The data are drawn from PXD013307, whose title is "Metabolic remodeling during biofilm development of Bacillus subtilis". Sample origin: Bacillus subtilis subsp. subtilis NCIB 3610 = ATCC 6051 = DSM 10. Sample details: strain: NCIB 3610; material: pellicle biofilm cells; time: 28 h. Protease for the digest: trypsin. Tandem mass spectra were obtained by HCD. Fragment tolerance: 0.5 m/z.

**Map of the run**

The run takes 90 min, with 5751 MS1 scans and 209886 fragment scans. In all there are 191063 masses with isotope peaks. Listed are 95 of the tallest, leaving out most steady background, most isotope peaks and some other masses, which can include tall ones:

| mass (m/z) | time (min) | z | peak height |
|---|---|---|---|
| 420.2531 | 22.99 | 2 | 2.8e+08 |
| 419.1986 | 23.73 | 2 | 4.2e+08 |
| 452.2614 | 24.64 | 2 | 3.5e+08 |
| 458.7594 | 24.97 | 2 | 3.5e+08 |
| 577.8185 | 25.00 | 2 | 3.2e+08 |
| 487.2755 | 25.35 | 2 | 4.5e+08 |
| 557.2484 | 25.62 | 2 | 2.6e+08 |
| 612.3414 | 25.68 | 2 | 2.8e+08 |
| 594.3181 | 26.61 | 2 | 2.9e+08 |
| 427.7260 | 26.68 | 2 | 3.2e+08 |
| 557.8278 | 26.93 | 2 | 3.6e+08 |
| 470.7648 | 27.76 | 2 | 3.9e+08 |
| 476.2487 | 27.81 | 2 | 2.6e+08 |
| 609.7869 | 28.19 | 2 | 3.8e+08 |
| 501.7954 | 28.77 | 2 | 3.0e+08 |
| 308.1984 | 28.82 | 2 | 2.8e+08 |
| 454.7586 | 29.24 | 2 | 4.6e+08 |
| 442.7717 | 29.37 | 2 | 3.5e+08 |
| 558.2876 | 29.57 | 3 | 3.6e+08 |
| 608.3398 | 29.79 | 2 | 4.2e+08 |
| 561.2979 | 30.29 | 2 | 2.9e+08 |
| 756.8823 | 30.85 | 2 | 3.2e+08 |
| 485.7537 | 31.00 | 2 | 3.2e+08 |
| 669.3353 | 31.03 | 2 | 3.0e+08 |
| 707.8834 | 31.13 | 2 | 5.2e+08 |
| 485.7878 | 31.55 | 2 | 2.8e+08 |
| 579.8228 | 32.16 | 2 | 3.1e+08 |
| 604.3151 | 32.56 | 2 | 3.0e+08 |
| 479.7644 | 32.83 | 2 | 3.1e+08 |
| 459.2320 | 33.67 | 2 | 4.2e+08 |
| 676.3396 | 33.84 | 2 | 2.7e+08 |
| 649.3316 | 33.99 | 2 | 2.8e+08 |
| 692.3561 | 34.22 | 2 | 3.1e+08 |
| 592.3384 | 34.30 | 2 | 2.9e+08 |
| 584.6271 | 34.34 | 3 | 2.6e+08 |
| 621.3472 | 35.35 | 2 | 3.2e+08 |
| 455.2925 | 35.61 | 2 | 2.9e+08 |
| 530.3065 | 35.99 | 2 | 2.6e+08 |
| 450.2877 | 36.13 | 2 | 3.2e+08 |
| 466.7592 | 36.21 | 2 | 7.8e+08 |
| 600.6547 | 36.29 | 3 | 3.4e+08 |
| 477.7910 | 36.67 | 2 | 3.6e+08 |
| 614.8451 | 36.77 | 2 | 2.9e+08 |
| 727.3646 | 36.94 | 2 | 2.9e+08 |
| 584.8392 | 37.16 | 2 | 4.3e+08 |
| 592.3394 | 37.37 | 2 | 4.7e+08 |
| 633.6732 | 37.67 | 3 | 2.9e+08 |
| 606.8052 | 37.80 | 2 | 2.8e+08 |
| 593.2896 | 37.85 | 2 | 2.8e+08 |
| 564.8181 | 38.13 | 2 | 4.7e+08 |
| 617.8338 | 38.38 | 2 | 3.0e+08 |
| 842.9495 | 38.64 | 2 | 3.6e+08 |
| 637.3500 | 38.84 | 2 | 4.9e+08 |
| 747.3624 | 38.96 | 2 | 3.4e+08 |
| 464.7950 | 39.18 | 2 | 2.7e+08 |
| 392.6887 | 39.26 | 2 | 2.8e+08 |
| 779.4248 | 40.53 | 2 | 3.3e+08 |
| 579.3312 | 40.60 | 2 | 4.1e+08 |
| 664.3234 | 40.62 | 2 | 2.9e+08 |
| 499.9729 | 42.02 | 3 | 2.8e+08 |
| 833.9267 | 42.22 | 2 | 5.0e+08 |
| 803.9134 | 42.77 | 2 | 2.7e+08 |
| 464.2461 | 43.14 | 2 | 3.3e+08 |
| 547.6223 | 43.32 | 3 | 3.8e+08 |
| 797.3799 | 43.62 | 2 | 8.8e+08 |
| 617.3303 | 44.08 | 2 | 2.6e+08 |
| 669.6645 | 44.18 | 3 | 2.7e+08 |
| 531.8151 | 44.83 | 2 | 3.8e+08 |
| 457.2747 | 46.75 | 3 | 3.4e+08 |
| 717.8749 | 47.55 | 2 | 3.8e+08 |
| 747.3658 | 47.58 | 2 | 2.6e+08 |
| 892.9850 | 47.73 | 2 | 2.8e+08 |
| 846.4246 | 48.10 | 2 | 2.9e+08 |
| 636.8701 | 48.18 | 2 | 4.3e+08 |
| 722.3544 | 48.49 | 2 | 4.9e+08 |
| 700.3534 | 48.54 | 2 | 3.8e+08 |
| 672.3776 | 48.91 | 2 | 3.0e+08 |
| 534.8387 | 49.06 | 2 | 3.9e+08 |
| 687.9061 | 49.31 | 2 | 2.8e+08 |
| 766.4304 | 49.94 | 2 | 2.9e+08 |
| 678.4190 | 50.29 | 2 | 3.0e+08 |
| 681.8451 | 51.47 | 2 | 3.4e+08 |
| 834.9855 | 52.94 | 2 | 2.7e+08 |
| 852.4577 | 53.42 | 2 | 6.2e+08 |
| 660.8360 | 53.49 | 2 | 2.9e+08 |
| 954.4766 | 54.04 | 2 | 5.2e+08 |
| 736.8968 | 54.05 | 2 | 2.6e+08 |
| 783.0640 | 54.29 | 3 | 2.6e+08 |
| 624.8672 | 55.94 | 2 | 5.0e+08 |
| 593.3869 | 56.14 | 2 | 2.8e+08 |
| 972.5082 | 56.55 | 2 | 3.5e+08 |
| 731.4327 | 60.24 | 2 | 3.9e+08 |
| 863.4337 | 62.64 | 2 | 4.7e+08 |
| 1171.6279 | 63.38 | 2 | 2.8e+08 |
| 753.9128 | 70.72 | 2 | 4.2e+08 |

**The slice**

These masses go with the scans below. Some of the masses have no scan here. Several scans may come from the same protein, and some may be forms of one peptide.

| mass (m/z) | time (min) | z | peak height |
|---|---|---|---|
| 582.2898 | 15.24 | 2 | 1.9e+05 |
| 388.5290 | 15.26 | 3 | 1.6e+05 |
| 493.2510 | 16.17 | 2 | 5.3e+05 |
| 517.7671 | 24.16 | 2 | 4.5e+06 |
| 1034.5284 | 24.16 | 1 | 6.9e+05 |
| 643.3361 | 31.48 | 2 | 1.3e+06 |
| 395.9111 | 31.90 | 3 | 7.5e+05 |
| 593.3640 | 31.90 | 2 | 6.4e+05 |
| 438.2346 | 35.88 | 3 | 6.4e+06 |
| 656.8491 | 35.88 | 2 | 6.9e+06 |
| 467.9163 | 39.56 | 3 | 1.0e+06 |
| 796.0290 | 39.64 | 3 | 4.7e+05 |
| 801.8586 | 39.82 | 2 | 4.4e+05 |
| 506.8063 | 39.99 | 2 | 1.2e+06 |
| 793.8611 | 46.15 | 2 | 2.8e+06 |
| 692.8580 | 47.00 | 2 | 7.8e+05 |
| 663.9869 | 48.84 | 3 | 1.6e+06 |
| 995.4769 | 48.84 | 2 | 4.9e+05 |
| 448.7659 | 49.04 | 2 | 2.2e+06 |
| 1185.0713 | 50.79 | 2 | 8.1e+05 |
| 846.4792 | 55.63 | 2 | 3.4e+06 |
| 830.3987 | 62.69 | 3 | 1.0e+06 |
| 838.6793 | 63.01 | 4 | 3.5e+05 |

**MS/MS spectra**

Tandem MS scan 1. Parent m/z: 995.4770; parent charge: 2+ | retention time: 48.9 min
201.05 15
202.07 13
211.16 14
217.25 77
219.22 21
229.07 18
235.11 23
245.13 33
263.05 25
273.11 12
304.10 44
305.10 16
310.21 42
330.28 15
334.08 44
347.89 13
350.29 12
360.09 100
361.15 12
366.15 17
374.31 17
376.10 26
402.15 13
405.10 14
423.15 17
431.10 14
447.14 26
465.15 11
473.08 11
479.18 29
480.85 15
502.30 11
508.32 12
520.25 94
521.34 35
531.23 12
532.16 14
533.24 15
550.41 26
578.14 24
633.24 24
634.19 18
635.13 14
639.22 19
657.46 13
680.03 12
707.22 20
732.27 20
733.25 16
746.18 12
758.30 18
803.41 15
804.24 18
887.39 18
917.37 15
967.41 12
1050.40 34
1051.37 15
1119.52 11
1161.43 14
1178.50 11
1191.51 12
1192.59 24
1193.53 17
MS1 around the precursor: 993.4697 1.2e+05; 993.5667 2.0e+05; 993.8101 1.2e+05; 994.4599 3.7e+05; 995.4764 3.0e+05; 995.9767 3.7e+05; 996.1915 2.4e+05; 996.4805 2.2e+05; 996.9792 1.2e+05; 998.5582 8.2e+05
Top candidate: MLDFAFSQYETHPLYK [99%]
From: D-alanyl-D-alanine carboxypeptidase DacF (dacF, P38422)
Annotation:
| m/z | ion |
|---|---|
| 360.09 | b3 |
| 520.25 | y4 |
| 217.25 | a2 |
| 310.21 | y2 |
| 521.34 | y4 isotope |
| 1050.40 | y8 |
| 245.13 | b2 |
| 479.18 | a4 |
| 633.24 | y10^2 |
| 578.14 | b5 |
| 707.22 | b6-H2O |
| 639.22 | y5-H2O |
| 758.30 | y6 |
| 887.39 | y7 |
| 423.15 | y3 |
| 1051.37 | y8 isotope |
| 405.10 | y3-H2O |
| 657.46 | y5 |
| 361.15 | b3 isotope |
| 1178.50 | y9 |
| 502.30 | y4-H2O |

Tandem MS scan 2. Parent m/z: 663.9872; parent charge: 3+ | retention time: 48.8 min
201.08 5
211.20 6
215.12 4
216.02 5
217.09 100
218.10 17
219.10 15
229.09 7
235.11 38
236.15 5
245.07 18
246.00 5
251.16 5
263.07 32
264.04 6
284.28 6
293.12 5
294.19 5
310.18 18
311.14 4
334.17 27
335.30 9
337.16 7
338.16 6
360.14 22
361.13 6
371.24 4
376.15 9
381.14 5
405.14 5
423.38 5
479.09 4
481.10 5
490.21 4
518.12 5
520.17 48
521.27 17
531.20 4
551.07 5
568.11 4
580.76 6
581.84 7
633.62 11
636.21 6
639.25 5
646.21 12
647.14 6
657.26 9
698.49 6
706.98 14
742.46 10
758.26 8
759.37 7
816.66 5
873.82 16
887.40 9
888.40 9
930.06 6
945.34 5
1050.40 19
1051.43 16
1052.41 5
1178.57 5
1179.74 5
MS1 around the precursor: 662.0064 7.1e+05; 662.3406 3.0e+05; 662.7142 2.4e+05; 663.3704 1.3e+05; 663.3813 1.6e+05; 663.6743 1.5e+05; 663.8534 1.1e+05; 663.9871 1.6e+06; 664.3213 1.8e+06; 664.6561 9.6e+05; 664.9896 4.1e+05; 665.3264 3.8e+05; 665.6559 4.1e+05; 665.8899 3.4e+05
Same neutral mass as scan 1, at another charge and at about the same time. Shared peaks include scan 1's y2, y4, y5, y6, y7, y8, y9 and y10^2.
Top candidate: MLDFAFSQYETHPLYK [99%]
From: D-alanyl-D-alanine carboxypeptidase DacF (dacF, P38422)
Annotation:
| m/z | ion |
|---|---|
| 217.09 | a2 |
| 520.17 | y4 |
| 360.14 | b3 |
| 1050.40 | y8 |
| 310.18 | y2 |
| 245.07 | b2 |
| 521.27 | y4 isotope |
| 1051.43 | y8 isotope |
| 873.82 | y14^2 |
| 706.98 | y11^2 |
| 633.62 | y10^2 |
| 742.46 | y12^2 |
| 887.40 | y7 |
| 657.26 | y5 |
| 758.26 | y6 |
| 580.76 | y9-H2O^2 |
| 361.13 | b3 isotope |
| 930.06 | y15^2 |
| 1178.57 | y9 |
| 639.25 | y5-H2O |
| 293.12 | y2-NH3 |
| 405.14 | y3-H2O |

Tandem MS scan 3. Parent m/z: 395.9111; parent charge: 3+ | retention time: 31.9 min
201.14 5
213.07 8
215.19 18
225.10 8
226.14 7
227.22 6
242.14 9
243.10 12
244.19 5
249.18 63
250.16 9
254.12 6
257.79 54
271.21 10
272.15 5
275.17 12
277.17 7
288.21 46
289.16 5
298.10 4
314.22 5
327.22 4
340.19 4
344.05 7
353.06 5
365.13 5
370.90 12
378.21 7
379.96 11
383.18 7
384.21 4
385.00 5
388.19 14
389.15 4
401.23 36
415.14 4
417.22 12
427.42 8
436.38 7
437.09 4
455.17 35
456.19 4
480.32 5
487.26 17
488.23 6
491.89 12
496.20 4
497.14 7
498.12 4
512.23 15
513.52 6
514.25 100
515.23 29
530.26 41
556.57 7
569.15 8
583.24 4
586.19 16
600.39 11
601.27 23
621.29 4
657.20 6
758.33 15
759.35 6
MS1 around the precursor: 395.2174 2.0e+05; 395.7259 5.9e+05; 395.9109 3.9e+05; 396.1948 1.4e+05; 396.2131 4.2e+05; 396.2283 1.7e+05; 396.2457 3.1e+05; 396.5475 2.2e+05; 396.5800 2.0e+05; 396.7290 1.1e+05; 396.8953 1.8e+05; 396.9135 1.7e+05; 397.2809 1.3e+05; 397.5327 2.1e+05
Top candidate: GQELGTLVLKK [98%]
From: D-alanyl-D-alanine carboxypeptidase DacF (dacF, P38422)
Annotation:
| m/z | ion |
|---|---|
| 487.26 | y4 |
| 586.19 | b6 |
| 758.33 | y7 |
| 388.19 | y3 |
| 491.89 | y9-H2O^2 |
| 243.10 | b5^2 |
| 275.17 | y2 |
| 600.39 | y5 |
| 379.96 | y7^2 |
| 436.38 | y8^2 |
| 759.35 | y7 isotope |
| 488.23 | y4 isotope |
| 389.15 | y3 isotope |

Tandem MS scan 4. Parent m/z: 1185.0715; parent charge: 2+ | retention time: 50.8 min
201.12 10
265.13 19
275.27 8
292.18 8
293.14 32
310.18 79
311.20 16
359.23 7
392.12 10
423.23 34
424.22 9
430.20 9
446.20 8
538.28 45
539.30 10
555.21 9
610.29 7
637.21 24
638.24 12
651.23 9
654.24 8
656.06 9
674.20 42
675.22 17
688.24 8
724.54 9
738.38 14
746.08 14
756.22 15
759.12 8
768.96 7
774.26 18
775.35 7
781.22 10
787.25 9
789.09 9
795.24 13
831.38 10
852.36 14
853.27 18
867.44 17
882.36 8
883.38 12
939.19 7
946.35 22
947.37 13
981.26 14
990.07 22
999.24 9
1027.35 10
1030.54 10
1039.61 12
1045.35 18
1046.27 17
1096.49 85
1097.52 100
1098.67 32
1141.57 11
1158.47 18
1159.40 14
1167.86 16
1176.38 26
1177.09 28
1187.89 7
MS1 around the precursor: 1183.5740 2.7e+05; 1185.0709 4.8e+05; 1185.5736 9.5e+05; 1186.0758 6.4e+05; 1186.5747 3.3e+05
Top candidate: EYVTGSHGDVLDPFGGSIDIYK [50%]; alternatively EYVTGSHGDVIDPFGGSIDIYK [50%]
From: Protein-arginine-phosphatase (ywlE, P39155)
Annotation for the first candidate:
| m/z | ion |
|---|---|
| 1096.49 | y10 |
| 310.18 | y2 |
| 538.28 | y4 |
| 423.23 | y3 |
| 293.14 | b2 |
| 637.21 | b6 |
| 946.35 | b9 |
| 265.13 | a2 |
| 1045.35 | b10 |
| 1158.47 | b11 |
| 774.26 | b7 |
| 756.22 | b7-H2O |
| 852.36 | y8 |
| 738.38 | y6 |
| 1159.40 | b11 isotope |
| 795.24 | y7 |
| 947.37 | b9 isotope |
| 638.24 | b6 isotope |
| 1027.35 | b10-H2O |
| 539.30 | y4 isotope |
| 392.12 | b3 |
| 831.38 | b8 |
| 651.23 | y5 |
| 424.22 | y3 isotope |
| 292.18 | y2-H2O |
| 939.19 | y18^2 |
| 775.35 | b7 isotope |

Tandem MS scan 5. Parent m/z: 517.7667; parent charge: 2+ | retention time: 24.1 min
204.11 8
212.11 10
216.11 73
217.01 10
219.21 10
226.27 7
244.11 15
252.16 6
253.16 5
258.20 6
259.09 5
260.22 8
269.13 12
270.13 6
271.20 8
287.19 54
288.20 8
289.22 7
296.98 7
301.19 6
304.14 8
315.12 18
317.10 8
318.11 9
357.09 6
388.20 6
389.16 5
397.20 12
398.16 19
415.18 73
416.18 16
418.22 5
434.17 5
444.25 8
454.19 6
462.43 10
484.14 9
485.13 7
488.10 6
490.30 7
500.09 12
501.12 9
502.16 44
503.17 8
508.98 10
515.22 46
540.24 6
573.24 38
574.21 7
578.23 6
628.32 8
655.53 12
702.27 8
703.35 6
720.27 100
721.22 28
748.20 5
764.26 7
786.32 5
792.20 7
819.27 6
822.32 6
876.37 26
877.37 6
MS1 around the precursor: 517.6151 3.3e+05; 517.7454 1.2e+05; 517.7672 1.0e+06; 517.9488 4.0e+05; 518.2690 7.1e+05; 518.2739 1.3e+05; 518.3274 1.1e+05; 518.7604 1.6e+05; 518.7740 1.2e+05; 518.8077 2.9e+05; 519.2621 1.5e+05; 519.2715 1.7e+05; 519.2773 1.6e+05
Top candidate: SAGVFASPNGK [99%]
From: Protein-arginine-phosphatase (ywlE, P39155)
Annotation:
| m/z | ion |
|---|---|
| 720.27 | y7 |
| 415.18 | y4 |
| 216.11 | b3 |
| 287.19 | y6^2 |
| 515.22 | b6-H2O |
| 502.16 | y5 |
| 573.24 | y6 |
| 721.22 | y7 isotope |
| 876.37 | y9 |
| 398.16 | y4-NH3 |
| 315.12 | b4 |
| 416.18 | y4 isotope |
| 397.20 | y4-H2O |
| 508.98 | parent-H2O^2 |
| 318.11 | y3 |
| 484.14 | y5-H2O |
| 503.17 | y5 isotope |
| 204.11 | y2 |
| 444.25 | b5-H2O |
| 702.27 | y7-H2O |
| 574.21 | y6 isotope |
| 877.37 | y9 isotope |
| 301.19 | y3-NH3 |
| 434.17 | a5 |

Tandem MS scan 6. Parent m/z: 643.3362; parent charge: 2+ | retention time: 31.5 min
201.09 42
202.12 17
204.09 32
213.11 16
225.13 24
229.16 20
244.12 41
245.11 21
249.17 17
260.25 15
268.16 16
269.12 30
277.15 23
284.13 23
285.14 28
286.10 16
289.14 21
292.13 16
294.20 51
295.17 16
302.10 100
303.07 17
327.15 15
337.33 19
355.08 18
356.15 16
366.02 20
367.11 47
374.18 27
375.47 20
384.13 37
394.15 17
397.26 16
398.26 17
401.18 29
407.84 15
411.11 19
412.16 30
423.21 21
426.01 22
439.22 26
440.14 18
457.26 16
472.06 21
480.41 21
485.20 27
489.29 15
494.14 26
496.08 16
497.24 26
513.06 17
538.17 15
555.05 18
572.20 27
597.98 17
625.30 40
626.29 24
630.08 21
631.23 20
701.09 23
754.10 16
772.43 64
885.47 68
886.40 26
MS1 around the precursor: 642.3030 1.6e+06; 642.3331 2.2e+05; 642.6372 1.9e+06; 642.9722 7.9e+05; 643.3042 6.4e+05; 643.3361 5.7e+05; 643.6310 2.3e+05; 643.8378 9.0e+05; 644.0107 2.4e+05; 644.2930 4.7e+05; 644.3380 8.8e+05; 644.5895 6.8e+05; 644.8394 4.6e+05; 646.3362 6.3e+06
Top candidate: DGEVLAESPVAAK [99%]
From: D-alanyl-D-alanine carboxypeptidase DacF (dacF, P38422)
Annotation:
| m/z | ion |
|---|---|
| 302.10 | b3 |
| 885.47 | y9 |
| 772.43 | y8 |
| 201.09 | y2-NH3 |
| 401.18 | b4 |
| 572.20 | y6 |
| 485.20 | y5 |
| 886.40 | y9 isotope |
| 284.13 | b3-H2O |
| 289.14 | y3 |

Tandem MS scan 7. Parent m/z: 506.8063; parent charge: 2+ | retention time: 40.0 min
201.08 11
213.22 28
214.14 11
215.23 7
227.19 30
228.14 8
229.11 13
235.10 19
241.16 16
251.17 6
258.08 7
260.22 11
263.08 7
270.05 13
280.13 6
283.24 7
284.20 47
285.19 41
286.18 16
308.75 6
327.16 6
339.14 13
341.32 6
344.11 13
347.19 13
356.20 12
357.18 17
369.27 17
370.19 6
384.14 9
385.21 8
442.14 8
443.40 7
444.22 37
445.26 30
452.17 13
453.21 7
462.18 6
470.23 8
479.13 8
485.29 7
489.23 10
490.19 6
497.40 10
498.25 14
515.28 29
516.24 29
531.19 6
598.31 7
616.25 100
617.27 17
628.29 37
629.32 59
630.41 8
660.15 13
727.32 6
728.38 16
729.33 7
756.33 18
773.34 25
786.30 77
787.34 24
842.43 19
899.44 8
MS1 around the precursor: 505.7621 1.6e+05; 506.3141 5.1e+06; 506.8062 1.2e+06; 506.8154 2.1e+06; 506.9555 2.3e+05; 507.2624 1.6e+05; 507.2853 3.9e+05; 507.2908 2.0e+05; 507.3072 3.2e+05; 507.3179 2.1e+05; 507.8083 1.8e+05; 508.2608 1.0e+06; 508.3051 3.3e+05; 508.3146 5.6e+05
Top candidate: LIGLPGDSIK [45%]; alternatively IIGLPGDSIK [45%]
From: Signal peptidase I U (sipU, P42959)
Annotation for the first candidate:
| m/z | ion |
|---|---|
| 616.25 | y6 |
| 786.30 | y8 |
| 284.20 | b3 |
| 444.22 | y4-H2O |
| 227.19 | b2 |
| 787.34 | y8 isotope |
| 617.27 | y6 isotope |
| 369.27 | a4 |
| 347.19 | y3 |
| 260.22 | y2 |
| 899.44 | y9 |
| 598.31 | y6-H2O |
| 462.18 | y4 |
| 308.75 | y6^2 |

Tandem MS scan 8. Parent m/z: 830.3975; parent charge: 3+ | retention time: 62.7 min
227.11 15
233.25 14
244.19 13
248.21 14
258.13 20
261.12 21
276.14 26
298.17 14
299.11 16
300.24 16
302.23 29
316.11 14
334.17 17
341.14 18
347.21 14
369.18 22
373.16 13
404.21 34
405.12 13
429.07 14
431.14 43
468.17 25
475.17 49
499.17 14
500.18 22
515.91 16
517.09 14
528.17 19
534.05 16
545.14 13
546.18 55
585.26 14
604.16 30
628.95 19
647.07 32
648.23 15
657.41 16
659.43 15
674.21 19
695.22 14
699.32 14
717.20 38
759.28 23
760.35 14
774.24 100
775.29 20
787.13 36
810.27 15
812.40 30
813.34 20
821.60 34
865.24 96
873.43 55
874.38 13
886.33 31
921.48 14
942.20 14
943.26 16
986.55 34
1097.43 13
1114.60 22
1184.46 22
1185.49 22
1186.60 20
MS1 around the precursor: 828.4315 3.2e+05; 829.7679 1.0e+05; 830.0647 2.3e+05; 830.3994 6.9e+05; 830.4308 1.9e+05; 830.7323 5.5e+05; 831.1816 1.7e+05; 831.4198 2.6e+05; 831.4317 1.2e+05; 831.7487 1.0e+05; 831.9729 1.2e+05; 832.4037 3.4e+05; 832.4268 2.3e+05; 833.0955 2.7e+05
Top candidate: EADAFILPGVGSFGDAMDNLGYTK picked at isotope +1 [90%]
From: Imidazole glycerol phosphate synthase subunit HisH (hisH, O34565)
Annotation:
| m/z | ion |
|---|---|
| 774.24 | b16^2 |
| 865.24 | y17^2 |
| 647.07 | b6 |
| 468.17 | y4 |
| 1184.46 | y11 |
| 369.18 | b4-H2O |
| 534.05 | b5 |
| 648.23 | b6 isotope |
| 810.27 | y7 |
| 695.22 | y6 |
| 316.11 | b3 |
| 921.48 | y18^2 |
| 248.21 | y2 |

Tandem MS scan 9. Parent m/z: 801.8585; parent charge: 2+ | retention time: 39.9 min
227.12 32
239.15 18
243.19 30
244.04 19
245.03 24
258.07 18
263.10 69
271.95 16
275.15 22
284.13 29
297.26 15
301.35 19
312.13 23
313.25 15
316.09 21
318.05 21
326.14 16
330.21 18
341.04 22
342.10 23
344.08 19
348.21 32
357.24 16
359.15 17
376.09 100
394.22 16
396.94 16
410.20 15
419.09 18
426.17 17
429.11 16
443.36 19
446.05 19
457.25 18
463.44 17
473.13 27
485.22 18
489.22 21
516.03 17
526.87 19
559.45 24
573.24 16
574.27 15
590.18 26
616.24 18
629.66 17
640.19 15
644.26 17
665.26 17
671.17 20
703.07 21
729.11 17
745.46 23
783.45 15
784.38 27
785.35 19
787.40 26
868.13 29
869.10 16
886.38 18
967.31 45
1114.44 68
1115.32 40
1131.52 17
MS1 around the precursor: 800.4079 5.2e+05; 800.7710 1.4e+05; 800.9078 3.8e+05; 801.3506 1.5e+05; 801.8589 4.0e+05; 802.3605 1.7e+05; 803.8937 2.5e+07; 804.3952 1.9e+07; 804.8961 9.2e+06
Top candidate: M[+15.9949]DIIFVC[+57.0215]TGNTC[+57.0215]R [90%]
From: Protein-arginine-phosphatase (ywlE, P39155)
Annotation:
| m/z | ion |
|---|---|
| 376.09 | b3 |
| 263.10 | b2 |
| 1114.44 | y9 |
| 967.31 | y8 |
| 1115.32 | y9 isotope |
| 348.21 | a3 |
| 590.18 | y5-NH3 |
| 245.03 | b2-H2O |
| 489.22 | b4 |
| 318.05 | y2-NH3 |
| 419.09 | y3-NH3 |

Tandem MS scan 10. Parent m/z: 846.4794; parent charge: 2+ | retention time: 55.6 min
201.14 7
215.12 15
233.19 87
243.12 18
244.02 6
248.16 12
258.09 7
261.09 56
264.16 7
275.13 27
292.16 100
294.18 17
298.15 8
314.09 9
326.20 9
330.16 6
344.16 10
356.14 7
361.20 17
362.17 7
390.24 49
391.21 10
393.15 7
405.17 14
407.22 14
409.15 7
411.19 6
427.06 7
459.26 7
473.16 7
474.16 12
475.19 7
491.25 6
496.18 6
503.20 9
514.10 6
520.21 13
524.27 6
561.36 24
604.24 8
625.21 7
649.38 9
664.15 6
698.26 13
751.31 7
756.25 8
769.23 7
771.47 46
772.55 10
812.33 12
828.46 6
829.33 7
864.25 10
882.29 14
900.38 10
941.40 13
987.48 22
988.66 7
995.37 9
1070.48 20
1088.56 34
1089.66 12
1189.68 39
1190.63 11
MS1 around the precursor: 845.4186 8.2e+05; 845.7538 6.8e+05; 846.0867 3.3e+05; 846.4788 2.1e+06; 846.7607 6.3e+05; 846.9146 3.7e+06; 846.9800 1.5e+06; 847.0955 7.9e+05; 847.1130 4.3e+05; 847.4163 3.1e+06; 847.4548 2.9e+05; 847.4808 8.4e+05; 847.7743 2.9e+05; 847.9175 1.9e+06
Top candidate: FIELTTSEPISILTK [99%]
From: D-alanyl-D-alanine carboxypeptidase DacF (dacF, P38422)
Annotation:
| m/z | ion |
|---|---|
| 233.19 | a2 |
| 261.09 | b2 |
| 390.24 | b3 |
| 771.47 | y7 |
| 1189.68 | y11 |
| 1088.56 | y10 |
| 561.36 | y5 |
| 987.48 | y9 |
| 1070.48 | y10-H2O |
| 243.12 | b2-H2O |
| 361.20 | y3 |
| 1089.66 | y10 isotope |
| 248.16 | y2 |
| 474.16 | y4 |
| 1190.63 | y11 isotope |
| 344.16 | y3-NH3 |
| 391.21 | b3 isotope |
| 772.55 | y7 isotope |
| 900.38 | y8 |
| 503.20 | b4 |
| 604.24 | b5 |
| 988.66 | y9 isotope |

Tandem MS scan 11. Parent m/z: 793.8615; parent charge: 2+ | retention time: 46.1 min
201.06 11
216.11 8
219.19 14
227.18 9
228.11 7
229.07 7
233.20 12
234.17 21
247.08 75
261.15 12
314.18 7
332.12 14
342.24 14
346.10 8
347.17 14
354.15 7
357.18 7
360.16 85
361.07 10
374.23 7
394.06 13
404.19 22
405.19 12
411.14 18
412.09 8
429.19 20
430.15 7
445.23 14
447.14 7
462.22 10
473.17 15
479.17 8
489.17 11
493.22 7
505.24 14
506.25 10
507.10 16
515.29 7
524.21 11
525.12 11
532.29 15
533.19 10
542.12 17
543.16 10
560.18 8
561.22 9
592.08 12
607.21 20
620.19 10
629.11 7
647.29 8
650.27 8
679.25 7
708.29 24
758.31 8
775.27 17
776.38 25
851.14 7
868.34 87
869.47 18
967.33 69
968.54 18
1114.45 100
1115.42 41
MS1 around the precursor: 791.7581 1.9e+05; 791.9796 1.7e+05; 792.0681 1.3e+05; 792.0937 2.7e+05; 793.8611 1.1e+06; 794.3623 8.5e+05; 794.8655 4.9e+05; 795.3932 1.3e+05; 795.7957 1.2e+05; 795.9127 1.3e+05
Against scan 9, this peptide measures about 15.99 Da lighter. Shared peaks include scan 9's y8 and y9. Moved by the same mass: scan 9's b2 to 247.08, b3 to 360.16, b4 to 473.17.
Top candidate: MDIIFVC[+57.0215]TGNTC[+57.0215]R [99%]
From: Protein-arginine-phosphatase (ywlE, P39155)
Annotation:
| m/z | ion |
|---|---|
| 1114.45 | y9 |
| 868.34 | y7 |
| 360.16 | b3 |
| 247.08 | b2 |
| 967.33 | y8 |
| 1115.42 | y9 isotope |
| 708.29 | y6 |
| 607.21 | y5 |
| 869.47 | y7 isotope |
| 473.17 | b4 |
| 532.29 | y4-H2O |
| 219.19 | a2 |
| 332.12 | a3 |
| 445.23 | a4 |
| 361.07 | b3 isotope |
| 620.19 | b5 |

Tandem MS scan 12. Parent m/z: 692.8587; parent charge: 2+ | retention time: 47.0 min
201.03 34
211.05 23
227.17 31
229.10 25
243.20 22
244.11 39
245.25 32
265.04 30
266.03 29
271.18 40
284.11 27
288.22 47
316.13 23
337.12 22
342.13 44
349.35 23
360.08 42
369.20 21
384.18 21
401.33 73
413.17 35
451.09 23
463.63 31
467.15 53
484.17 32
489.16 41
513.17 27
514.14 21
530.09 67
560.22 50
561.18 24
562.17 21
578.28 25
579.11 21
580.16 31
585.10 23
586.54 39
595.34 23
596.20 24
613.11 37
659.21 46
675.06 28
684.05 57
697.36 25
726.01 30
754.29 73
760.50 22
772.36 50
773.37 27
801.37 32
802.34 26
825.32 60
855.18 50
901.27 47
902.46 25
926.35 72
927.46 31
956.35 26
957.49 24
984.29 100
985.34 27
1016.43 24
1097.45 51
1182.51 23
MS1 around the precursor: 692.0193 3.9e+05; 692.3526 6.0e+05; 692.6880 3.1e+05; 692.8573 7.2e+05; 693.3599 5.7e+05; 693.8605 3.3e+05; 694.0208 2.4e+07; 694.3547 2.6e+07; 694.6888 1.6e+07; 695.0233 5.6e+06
Top candidate: [-17.0265]-QTRDELEELLR [99%]
From: Protein-arginine-phosphatase (ywlE, P39155)
Annotation:
| m/z | ion |
|---|---|
| 984.29 | b8 |
| 401.33 | y3 |
| 530.09 | y4 |
| 684.05 | parent-H2O^2 |
| 467.15 | b4-NH3 |
| 1097.45 | b9 |
| 855.18 | b7 |
| 772.36 | y6 |
| 901.27 | y7 |
| 288.22 | y2 |
| 659.21 | y5 |
| 613.11 | b5 |
| 484.17 | b4 |
| 985.34 | b8 isotope |
| 513.17 | y4-NH3 |
| 773.37 | y6 isotope |
| 956.35 | a8 |
| 902.46 | y7 isotope |
| 596.20 | b5-NH3 |
| 1016.43 | y8 |
| 1182.51 | a10 |
| 585.10 | a5 |
| 451.09 | y7^2 |
| 369.20 | b3 |
| 384.18 | y3-NH3 |

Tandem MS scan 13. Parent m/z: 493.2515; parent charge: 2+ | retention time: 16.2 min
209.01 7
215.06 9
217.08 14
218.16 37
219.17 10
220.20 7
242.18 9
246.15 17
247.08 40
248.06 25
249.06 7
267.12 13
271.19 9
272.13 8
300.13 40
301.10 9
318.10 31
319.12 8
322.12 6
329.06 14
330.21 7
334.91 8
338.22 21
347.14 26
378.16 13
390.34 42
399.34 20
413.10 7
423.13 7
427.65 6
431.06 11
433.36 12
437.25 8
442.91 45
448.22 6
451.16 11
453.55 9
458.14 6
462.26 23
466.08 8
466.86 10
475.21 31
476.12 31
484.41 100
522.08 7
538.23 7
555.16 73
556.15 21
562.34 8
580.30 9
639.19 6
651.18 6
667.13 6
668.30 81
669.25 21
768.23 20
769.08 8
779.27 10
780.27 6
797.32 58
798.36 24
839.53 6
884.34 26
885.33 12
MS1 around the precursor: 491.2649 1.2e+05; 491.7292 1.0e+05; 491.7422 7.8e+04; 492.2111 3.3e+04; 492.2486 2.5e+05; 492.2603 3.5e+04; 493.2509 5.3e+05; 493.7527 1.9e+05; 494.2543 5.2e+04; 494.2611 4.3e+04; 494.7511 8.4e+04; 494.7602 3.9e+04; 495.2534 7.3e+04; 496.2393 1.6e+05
Top candidate: TSELAHEAK [99%]
From: D-alanyl-D-alanine carboxypeptidase DacF (dacF, P38422)
Annotation:
| m/z | ion |
|---|---|
| 484.41 | parent-H2O^2 |
| 668.30 | y6 |
| 555.16 | y5 |
| 797.32 | y7 |
| 442.91 | y8^2 |
| 300.13 | b3-H2O |
| 218.16 | y2 |
| 318.10 | b3 |
| 884.34 | y8 |
| 347.14 | y3 |
| 798.36 | y7 isotope |
| 669.25 | y6 isotope |
| 556.15 | y5 isotope |
| 399.34 | y7^2 |
| 768.23 | b7 |
| 885.33 | y8 isotope |
| 431.06 | b4 |
| 769.08 | b7 isotope |
| 538.23 | y5-NH3 |
| 413.10 | b4-H2O |
| 639.19 | b6 |

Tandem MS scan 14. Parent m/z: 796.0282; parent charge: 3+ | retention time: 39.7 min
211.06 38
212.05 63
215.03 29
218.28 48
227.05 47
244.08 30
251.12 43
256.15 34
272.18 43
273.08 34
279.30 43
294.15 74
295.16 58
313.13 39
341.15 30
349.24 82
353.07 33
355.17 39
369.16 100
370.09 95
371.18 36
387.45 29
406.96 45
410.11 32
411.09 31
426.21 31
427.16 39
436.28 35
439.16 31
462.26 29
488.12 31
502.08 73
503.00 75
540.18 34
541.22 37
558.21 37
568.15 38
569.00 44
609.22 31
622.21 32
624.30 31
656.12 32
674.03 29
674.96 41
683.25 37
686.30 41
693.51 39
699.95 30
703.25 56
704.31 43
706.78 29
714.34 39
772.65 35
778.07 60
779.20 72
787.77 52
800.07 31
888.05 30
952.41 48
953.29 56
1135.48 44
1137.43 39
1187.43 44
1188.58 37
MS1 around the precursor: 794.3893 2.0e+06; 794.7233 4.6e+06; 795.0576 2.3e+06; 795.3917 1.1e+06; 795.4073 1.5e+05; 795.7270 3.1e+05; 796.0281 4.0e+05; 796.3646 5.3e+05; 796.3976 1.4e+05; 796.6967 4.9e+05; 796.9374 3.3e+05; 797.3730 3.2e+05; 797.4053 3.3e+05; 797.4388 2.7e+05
Top candidate: NPTGLTEEGHYSSAYDMAIMAK [90%]
From: D-alanyl-D-alanine carboxypeptidase DacF (dacF, P38422)
Annotation:
| m/z | ion |
|---|---|
| 349.24 | y3 |
| 779.20 | y7 |
| 212.05 | b2 |
| 952.41 | y17^2 |
| 218.28 | y2 |
| 1187.43 | y11 |
| 313.13 | b3 |
| 1188.58 | y11 isotope |
| 772.65 | y14^2 |
| 462.26 | y4 |

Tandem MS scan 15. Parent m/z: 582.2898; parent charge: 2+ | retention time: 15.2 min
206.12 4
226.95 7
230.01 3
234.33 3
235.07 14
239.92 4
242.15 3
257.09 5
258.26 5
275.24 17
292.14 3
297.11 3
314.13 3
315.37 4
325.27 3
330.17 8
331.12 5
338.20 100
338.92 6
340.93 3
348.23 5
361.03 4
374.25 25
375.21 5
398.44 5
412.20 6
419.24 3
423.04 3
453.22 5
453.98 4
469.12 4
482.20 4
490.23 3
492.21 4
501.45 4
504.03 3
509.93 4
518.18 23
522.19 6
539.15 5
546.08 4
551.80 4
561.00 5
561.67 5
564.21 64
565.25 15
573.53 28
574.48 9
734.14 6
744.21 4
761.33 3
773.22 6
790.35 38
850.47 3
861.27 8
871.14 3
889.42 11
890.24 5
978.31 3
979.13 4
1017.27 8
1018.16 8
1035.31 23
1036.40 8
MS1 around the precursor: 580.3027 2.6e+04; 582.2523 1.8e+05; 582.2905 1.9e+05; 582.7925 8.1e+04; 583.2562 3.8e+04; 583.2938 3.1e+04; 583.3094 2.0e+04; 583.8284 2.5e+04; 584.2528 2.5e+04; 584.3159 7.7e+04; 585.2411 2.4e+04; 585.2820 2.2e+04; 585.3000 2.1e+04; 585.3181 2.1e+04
Top candidate: KGEDMNDVKK [99%]
From: D-alanyl-D-alanine carboxypeptidase DacF (dacF, P38422)
Annotation:
| m/z | ion |
|---|---|
| 338.20 | b6^2 |
| 790.35 | b7 |
| 573.53 | parent-H2O^2 |
| 374.25 | y3 |
| 1035.31 | y9 |
| 518.18 | y9^2 |
| 275.24 | y2 |
| 889.42 | b8 |
| 1036.40 | y9 isotope |
| 412.20 | b4-H2O |
| 773.22 | b7-NH3 |
| 890.24 | b8 isotope |
| 375.21 | y3 isotope |
| 297.11 | b3-H2O |
| 978.31 | y8 |

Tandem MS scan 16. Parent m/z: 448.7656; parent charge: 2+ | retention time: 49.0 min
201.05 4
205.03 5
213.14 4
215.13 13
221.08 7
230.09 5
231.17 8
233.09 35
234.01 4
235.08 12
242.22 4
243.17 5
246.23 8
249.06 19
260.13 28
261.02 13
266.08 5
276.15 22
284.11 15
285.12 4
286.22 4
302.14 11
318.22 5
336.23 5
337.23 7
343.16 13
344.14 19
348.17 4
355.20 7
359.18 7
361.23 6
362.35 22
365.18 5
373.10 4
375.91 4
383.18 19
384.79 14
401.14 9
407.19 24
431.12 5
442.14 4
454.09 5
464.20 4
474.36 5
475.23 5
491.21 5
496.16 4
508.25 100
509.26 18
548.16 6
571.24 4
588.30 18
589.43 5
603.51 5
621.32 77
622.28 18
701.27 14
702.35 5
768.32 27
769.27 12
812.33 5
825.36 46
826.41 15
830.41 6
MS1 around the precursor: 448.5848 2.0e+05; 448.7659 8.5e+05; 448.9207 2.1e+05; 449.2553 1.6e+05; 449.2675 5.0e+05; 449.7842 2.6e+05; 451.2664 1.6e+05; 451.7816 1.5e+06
Top candidate: AGFITFLK [99%]
From: D-alanyl-D-alanine carboxypeptidase DacF (dacF, P38422)
Annotation:
| m/z | ion |
|---|---|
| 508.25 | y4 |
| 621.32 | y5 |
| 825.36 | y7 |
| 260.13 | y2 |
| 768.32 | y6 |
| 407.19 | y3 |
| 276.15 | b3 |
| 509.26 | y4 isotope |
| 622.28 | y5 isotope |
| 826.41 | y7 isotope |
| 384.79 | y6^2 |
| 769.27 | y6 isotope |
| 243.17 | y2-NH3 |
| 491.21 | y4-NH3 |

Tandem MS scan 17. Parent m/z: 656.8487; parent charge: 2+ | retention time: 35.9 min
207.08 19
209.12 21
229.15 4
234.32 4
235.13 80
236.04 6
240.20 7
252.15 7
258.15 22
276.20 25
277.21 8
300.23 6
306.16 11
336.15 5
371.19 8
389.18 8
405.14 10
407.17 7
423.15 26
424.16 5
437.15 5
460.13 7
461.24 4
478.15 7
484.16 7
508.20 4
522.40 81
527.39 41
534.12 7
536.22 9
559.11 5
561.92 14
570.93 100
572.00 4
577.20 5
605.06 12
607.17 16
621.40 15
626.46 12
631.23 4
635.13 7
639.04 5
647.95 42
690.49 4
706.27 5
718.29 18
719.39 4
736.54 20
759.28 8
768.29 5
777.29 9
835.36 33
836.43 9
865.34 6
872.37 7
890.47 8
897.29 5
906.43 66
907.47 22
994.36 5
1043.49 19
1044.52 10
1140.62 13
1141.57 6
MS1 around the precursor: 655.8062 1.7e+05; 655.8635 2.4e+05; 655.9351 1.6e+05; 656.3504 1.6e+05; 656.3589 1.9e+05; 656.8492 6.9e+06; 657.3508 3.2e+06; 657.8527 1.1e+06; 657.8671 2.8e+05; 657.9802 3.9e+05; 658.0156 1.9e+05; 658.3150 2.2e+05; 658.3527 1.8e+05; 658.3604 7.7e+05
Top candidate: ATPHAVEALFEK [99%]
From: Protein-arginine-phosphatase (ywlE, P39155)
Annotation:
| m/z | ion |
|---|---|
| 570.93 | y10^2 |
| 522.40 | y9^2 |
| 906.43 | y8 |
| 647.95 | parent-H2O^2 |
| 835.36 | y7 |
| 423.15 | y3 |
| 276.20 | y2 |
| 907.47 | y8 isotope |
| 258.15 | y2-H2O |
| 736.54 | y6 |
| 1043.49 | y9 |
| 718.29 | y6-H2O |
| 607.17 | y5 |
| 621.40 | y11^2 |
| 561.92 | y10-H2O^2 |
| 1140.62 | y10 |
| 405.14 | y3-H2O |
| 1044.52 | y9 isotope |
| 777.29 | b8 |
| 536.22 | y4 |
| 836.43 | y7 isotope |
| 890.47 | b9 |
| 389.18 | b4-H2O |
| 759.28 | b8-H2O |
| 478.15 | b5 |
| 460.13 | b5-H2O |
| 407.17 | b4 |
| 252.15 | b3-H2O |
| 872.37 | b9-H2O |
| 1141.57 | y10 isotope |
| 706.27 | b7 |
| 559.11 | b6-H2O |
| 577.20 | b6 |
| 424.16 | y3 isotope |

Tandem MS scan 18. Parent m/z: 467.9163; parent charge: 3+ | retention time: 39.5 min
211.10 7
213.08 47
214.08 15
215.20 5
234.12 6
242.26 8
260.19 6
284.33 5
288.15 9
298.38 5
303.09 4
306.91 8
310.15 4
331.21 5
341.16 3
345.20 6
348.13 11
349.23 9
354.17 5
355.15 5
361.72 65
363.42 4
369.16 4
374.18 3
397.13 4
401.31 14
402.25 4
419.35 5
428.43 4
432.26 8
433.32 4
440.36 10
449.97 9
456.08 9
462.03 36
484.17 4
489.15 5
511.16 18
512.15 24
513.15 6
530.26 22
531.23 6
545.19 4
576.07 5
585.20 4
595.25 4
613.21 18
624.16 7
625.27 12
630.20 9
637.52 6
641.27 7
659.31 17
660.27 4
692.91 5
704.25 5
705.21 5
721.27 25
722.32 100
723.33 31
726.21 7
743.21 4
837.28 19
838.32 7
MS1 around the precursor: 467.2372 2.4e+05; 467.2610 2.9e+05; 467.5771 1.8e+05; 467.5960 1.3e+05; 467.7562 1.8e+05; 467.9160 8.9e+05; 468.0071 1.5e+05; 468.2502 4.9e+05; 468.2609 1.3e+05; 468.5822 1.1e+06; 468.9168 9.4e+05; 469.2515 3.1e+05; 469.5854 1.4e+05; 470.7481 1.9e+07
Against scan 12, this peptide measures about 17.02 Da heavier. Shared peaks include scan 12's y2, y3, y4 and y5. Shifted by that mass: that scan's b5 to 630.20.
Top candidate: QTRDELEELLR [99%]
From: Protein-arginine-phosphatase (ywlE, P39155)
Annotation:
| m/z | ion |
|---|---|
| 213.08 | b2-NH3 |
| 462.03 | parent-H2O^3 |
| 530.26 | y4 |
| 613.21 | b5-NH3 |
| 659.31 | y5 |
| 401.31 | y3 |
| 630.20 | b5 |
| 288.15 | y2 |
| 531.23 | y4 isotope |
| 660.27 | y5 isotope |
| 484.17 | b4-NH3 |
| 369.16 | b3-NH3 |
| 402.25 | y3 isotope |

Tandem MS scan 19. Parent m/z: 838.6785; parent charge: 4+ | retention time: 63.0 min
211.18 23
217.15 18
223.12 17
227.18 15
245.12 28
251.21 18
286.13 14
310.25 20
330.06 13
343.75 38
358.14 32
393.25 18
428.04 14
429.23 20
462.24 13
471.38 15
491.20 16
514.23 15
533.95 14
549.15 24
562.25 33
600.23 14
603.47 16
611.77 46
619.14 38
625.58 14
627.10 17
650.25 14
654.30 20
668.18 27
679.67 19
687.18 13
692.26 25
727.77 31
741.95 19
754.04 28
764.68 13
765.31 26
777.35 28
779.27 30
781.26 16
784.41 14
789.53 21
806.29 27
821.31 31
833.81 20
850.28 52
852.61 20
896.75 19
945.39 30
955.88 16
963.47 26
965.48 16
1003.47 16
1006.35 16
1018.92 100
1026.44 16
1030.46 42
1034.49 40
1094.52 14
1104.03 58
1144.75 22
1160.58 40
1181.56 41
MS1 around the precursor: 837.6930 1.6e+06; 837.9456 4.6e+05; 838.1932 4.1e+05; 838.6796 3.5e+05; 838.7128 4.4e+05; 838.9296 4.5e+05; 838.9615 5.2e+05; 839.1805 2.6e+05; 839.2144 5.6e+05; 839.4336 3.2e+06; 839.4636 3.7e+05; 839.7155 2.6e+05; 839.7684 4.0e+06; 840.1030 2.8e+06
Top candidate: HIALNHVSSPLTEELMESADLVLAMTHQHK [90%]
From: Protein-arginine-phosphatase (ywlE, P39155)
Annotation:
| m/z | ion |
|---|---|
| 1030.46 | b19^2 |
| 1034.49 | y28^3 |
| 343.75 | b6^2 |
| 821.31 | b15^2 |
| 549.15 | y4 or b5 |
| 1144.75 | b21^2 |
| 852.61 | y7 |
| 393.25 | b7^2 |
| 251.21 | b2 |
| 223.12 | a2 |
| 781.26 | y6 |
| 965.48 | y8 |
| 650.25 | y5 |

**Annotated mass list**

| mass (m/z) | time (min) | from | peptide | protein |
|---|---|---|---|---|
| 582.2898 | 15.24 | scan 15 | KGEDMNDVKK | dacF |
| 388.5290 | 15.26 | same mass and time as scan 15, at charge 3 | KGEDMNDVKK | dacF |
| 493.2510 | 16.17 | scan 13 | TSELAHEAK | dacF |
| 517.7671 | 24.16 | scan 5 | SAGVFASPNGK | ywlE |
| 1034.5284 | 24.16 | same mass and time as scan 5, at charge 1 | SAGVFASPNGK | ywlE |
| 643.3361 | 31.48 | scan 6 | DGEVLAESPVAAK | dacF |
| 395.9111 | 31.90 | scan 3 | GQELGTLVLKK | dacF |
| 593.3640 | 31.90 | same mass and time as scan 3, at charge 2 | GQELGTLVLKK | dacF |
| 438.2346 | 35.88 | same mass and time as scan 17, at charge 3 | ATPHAVEALFEK | ywlE |
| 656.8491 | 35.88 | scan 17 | ATPHAVEALFEK | ywlE |
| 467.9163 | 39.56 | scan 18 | QTRDELEELLR | ywlE |
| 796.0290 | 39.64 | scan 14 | NPTGLTEEGHYSSAYDMAIMAK | dacF |
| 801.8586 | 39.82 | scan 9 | M[+15.9949]DIIFVC[+57.0215]TGNTC[+57.0215]R | ywlE |
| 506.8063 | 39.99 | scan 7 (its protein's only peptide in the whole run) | LIGLPGDSIK (I or L uncertain) | sipU (rests on one peptide) |
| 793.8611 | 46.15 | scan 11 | MDIIFVC[+57.0215]TGNTC[+57.0215]R | ywlE |
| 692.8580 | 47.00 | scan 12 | [-17.0265]-QTRDELEELLR | ywlE |
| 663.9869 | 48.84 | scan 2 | MLDFAFSQYETHPLYK | dacF |
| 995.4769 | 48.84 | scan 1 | MLDFAFSQYETHPLYK | dacF |
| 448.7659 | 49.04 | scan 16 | AGFITFLK | dacF |
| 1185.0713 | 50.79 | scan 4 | EYVTGSHGDVLDPFGGSIDIYK (I or L uncertain) | ywlE |
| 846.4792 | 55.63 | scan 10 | FIELTTSEPISILTK | dacF |
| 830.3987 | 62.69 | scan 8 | EADAFILPGVGSFGDAMDNLGYTK picked at isotope +1 | hisH |
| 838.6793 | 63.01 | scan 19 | HIALNHVSSPLTEELMESADLVLAMTHQHK | ywlE |

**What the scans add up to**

- Scans 1, 2, 3, 6, 10, 13, 14, 15 and 16: 8 peptides of D-alanyl-D-alanine carboxypeptidase DacF (dacF, P38422). These scans cover residues 30-38, 163-184, 272-287, 304-328, 343-366 and 372-379 of its 389 residues.
- Scans 4, 5, 9, 11, 12, 17, 18 and 19: 6 peptides of Protein-arginine-phosphatase (ywlE, P39155). These scans cover residues 1-13, 36-88 and 107-139 of its 150 residues.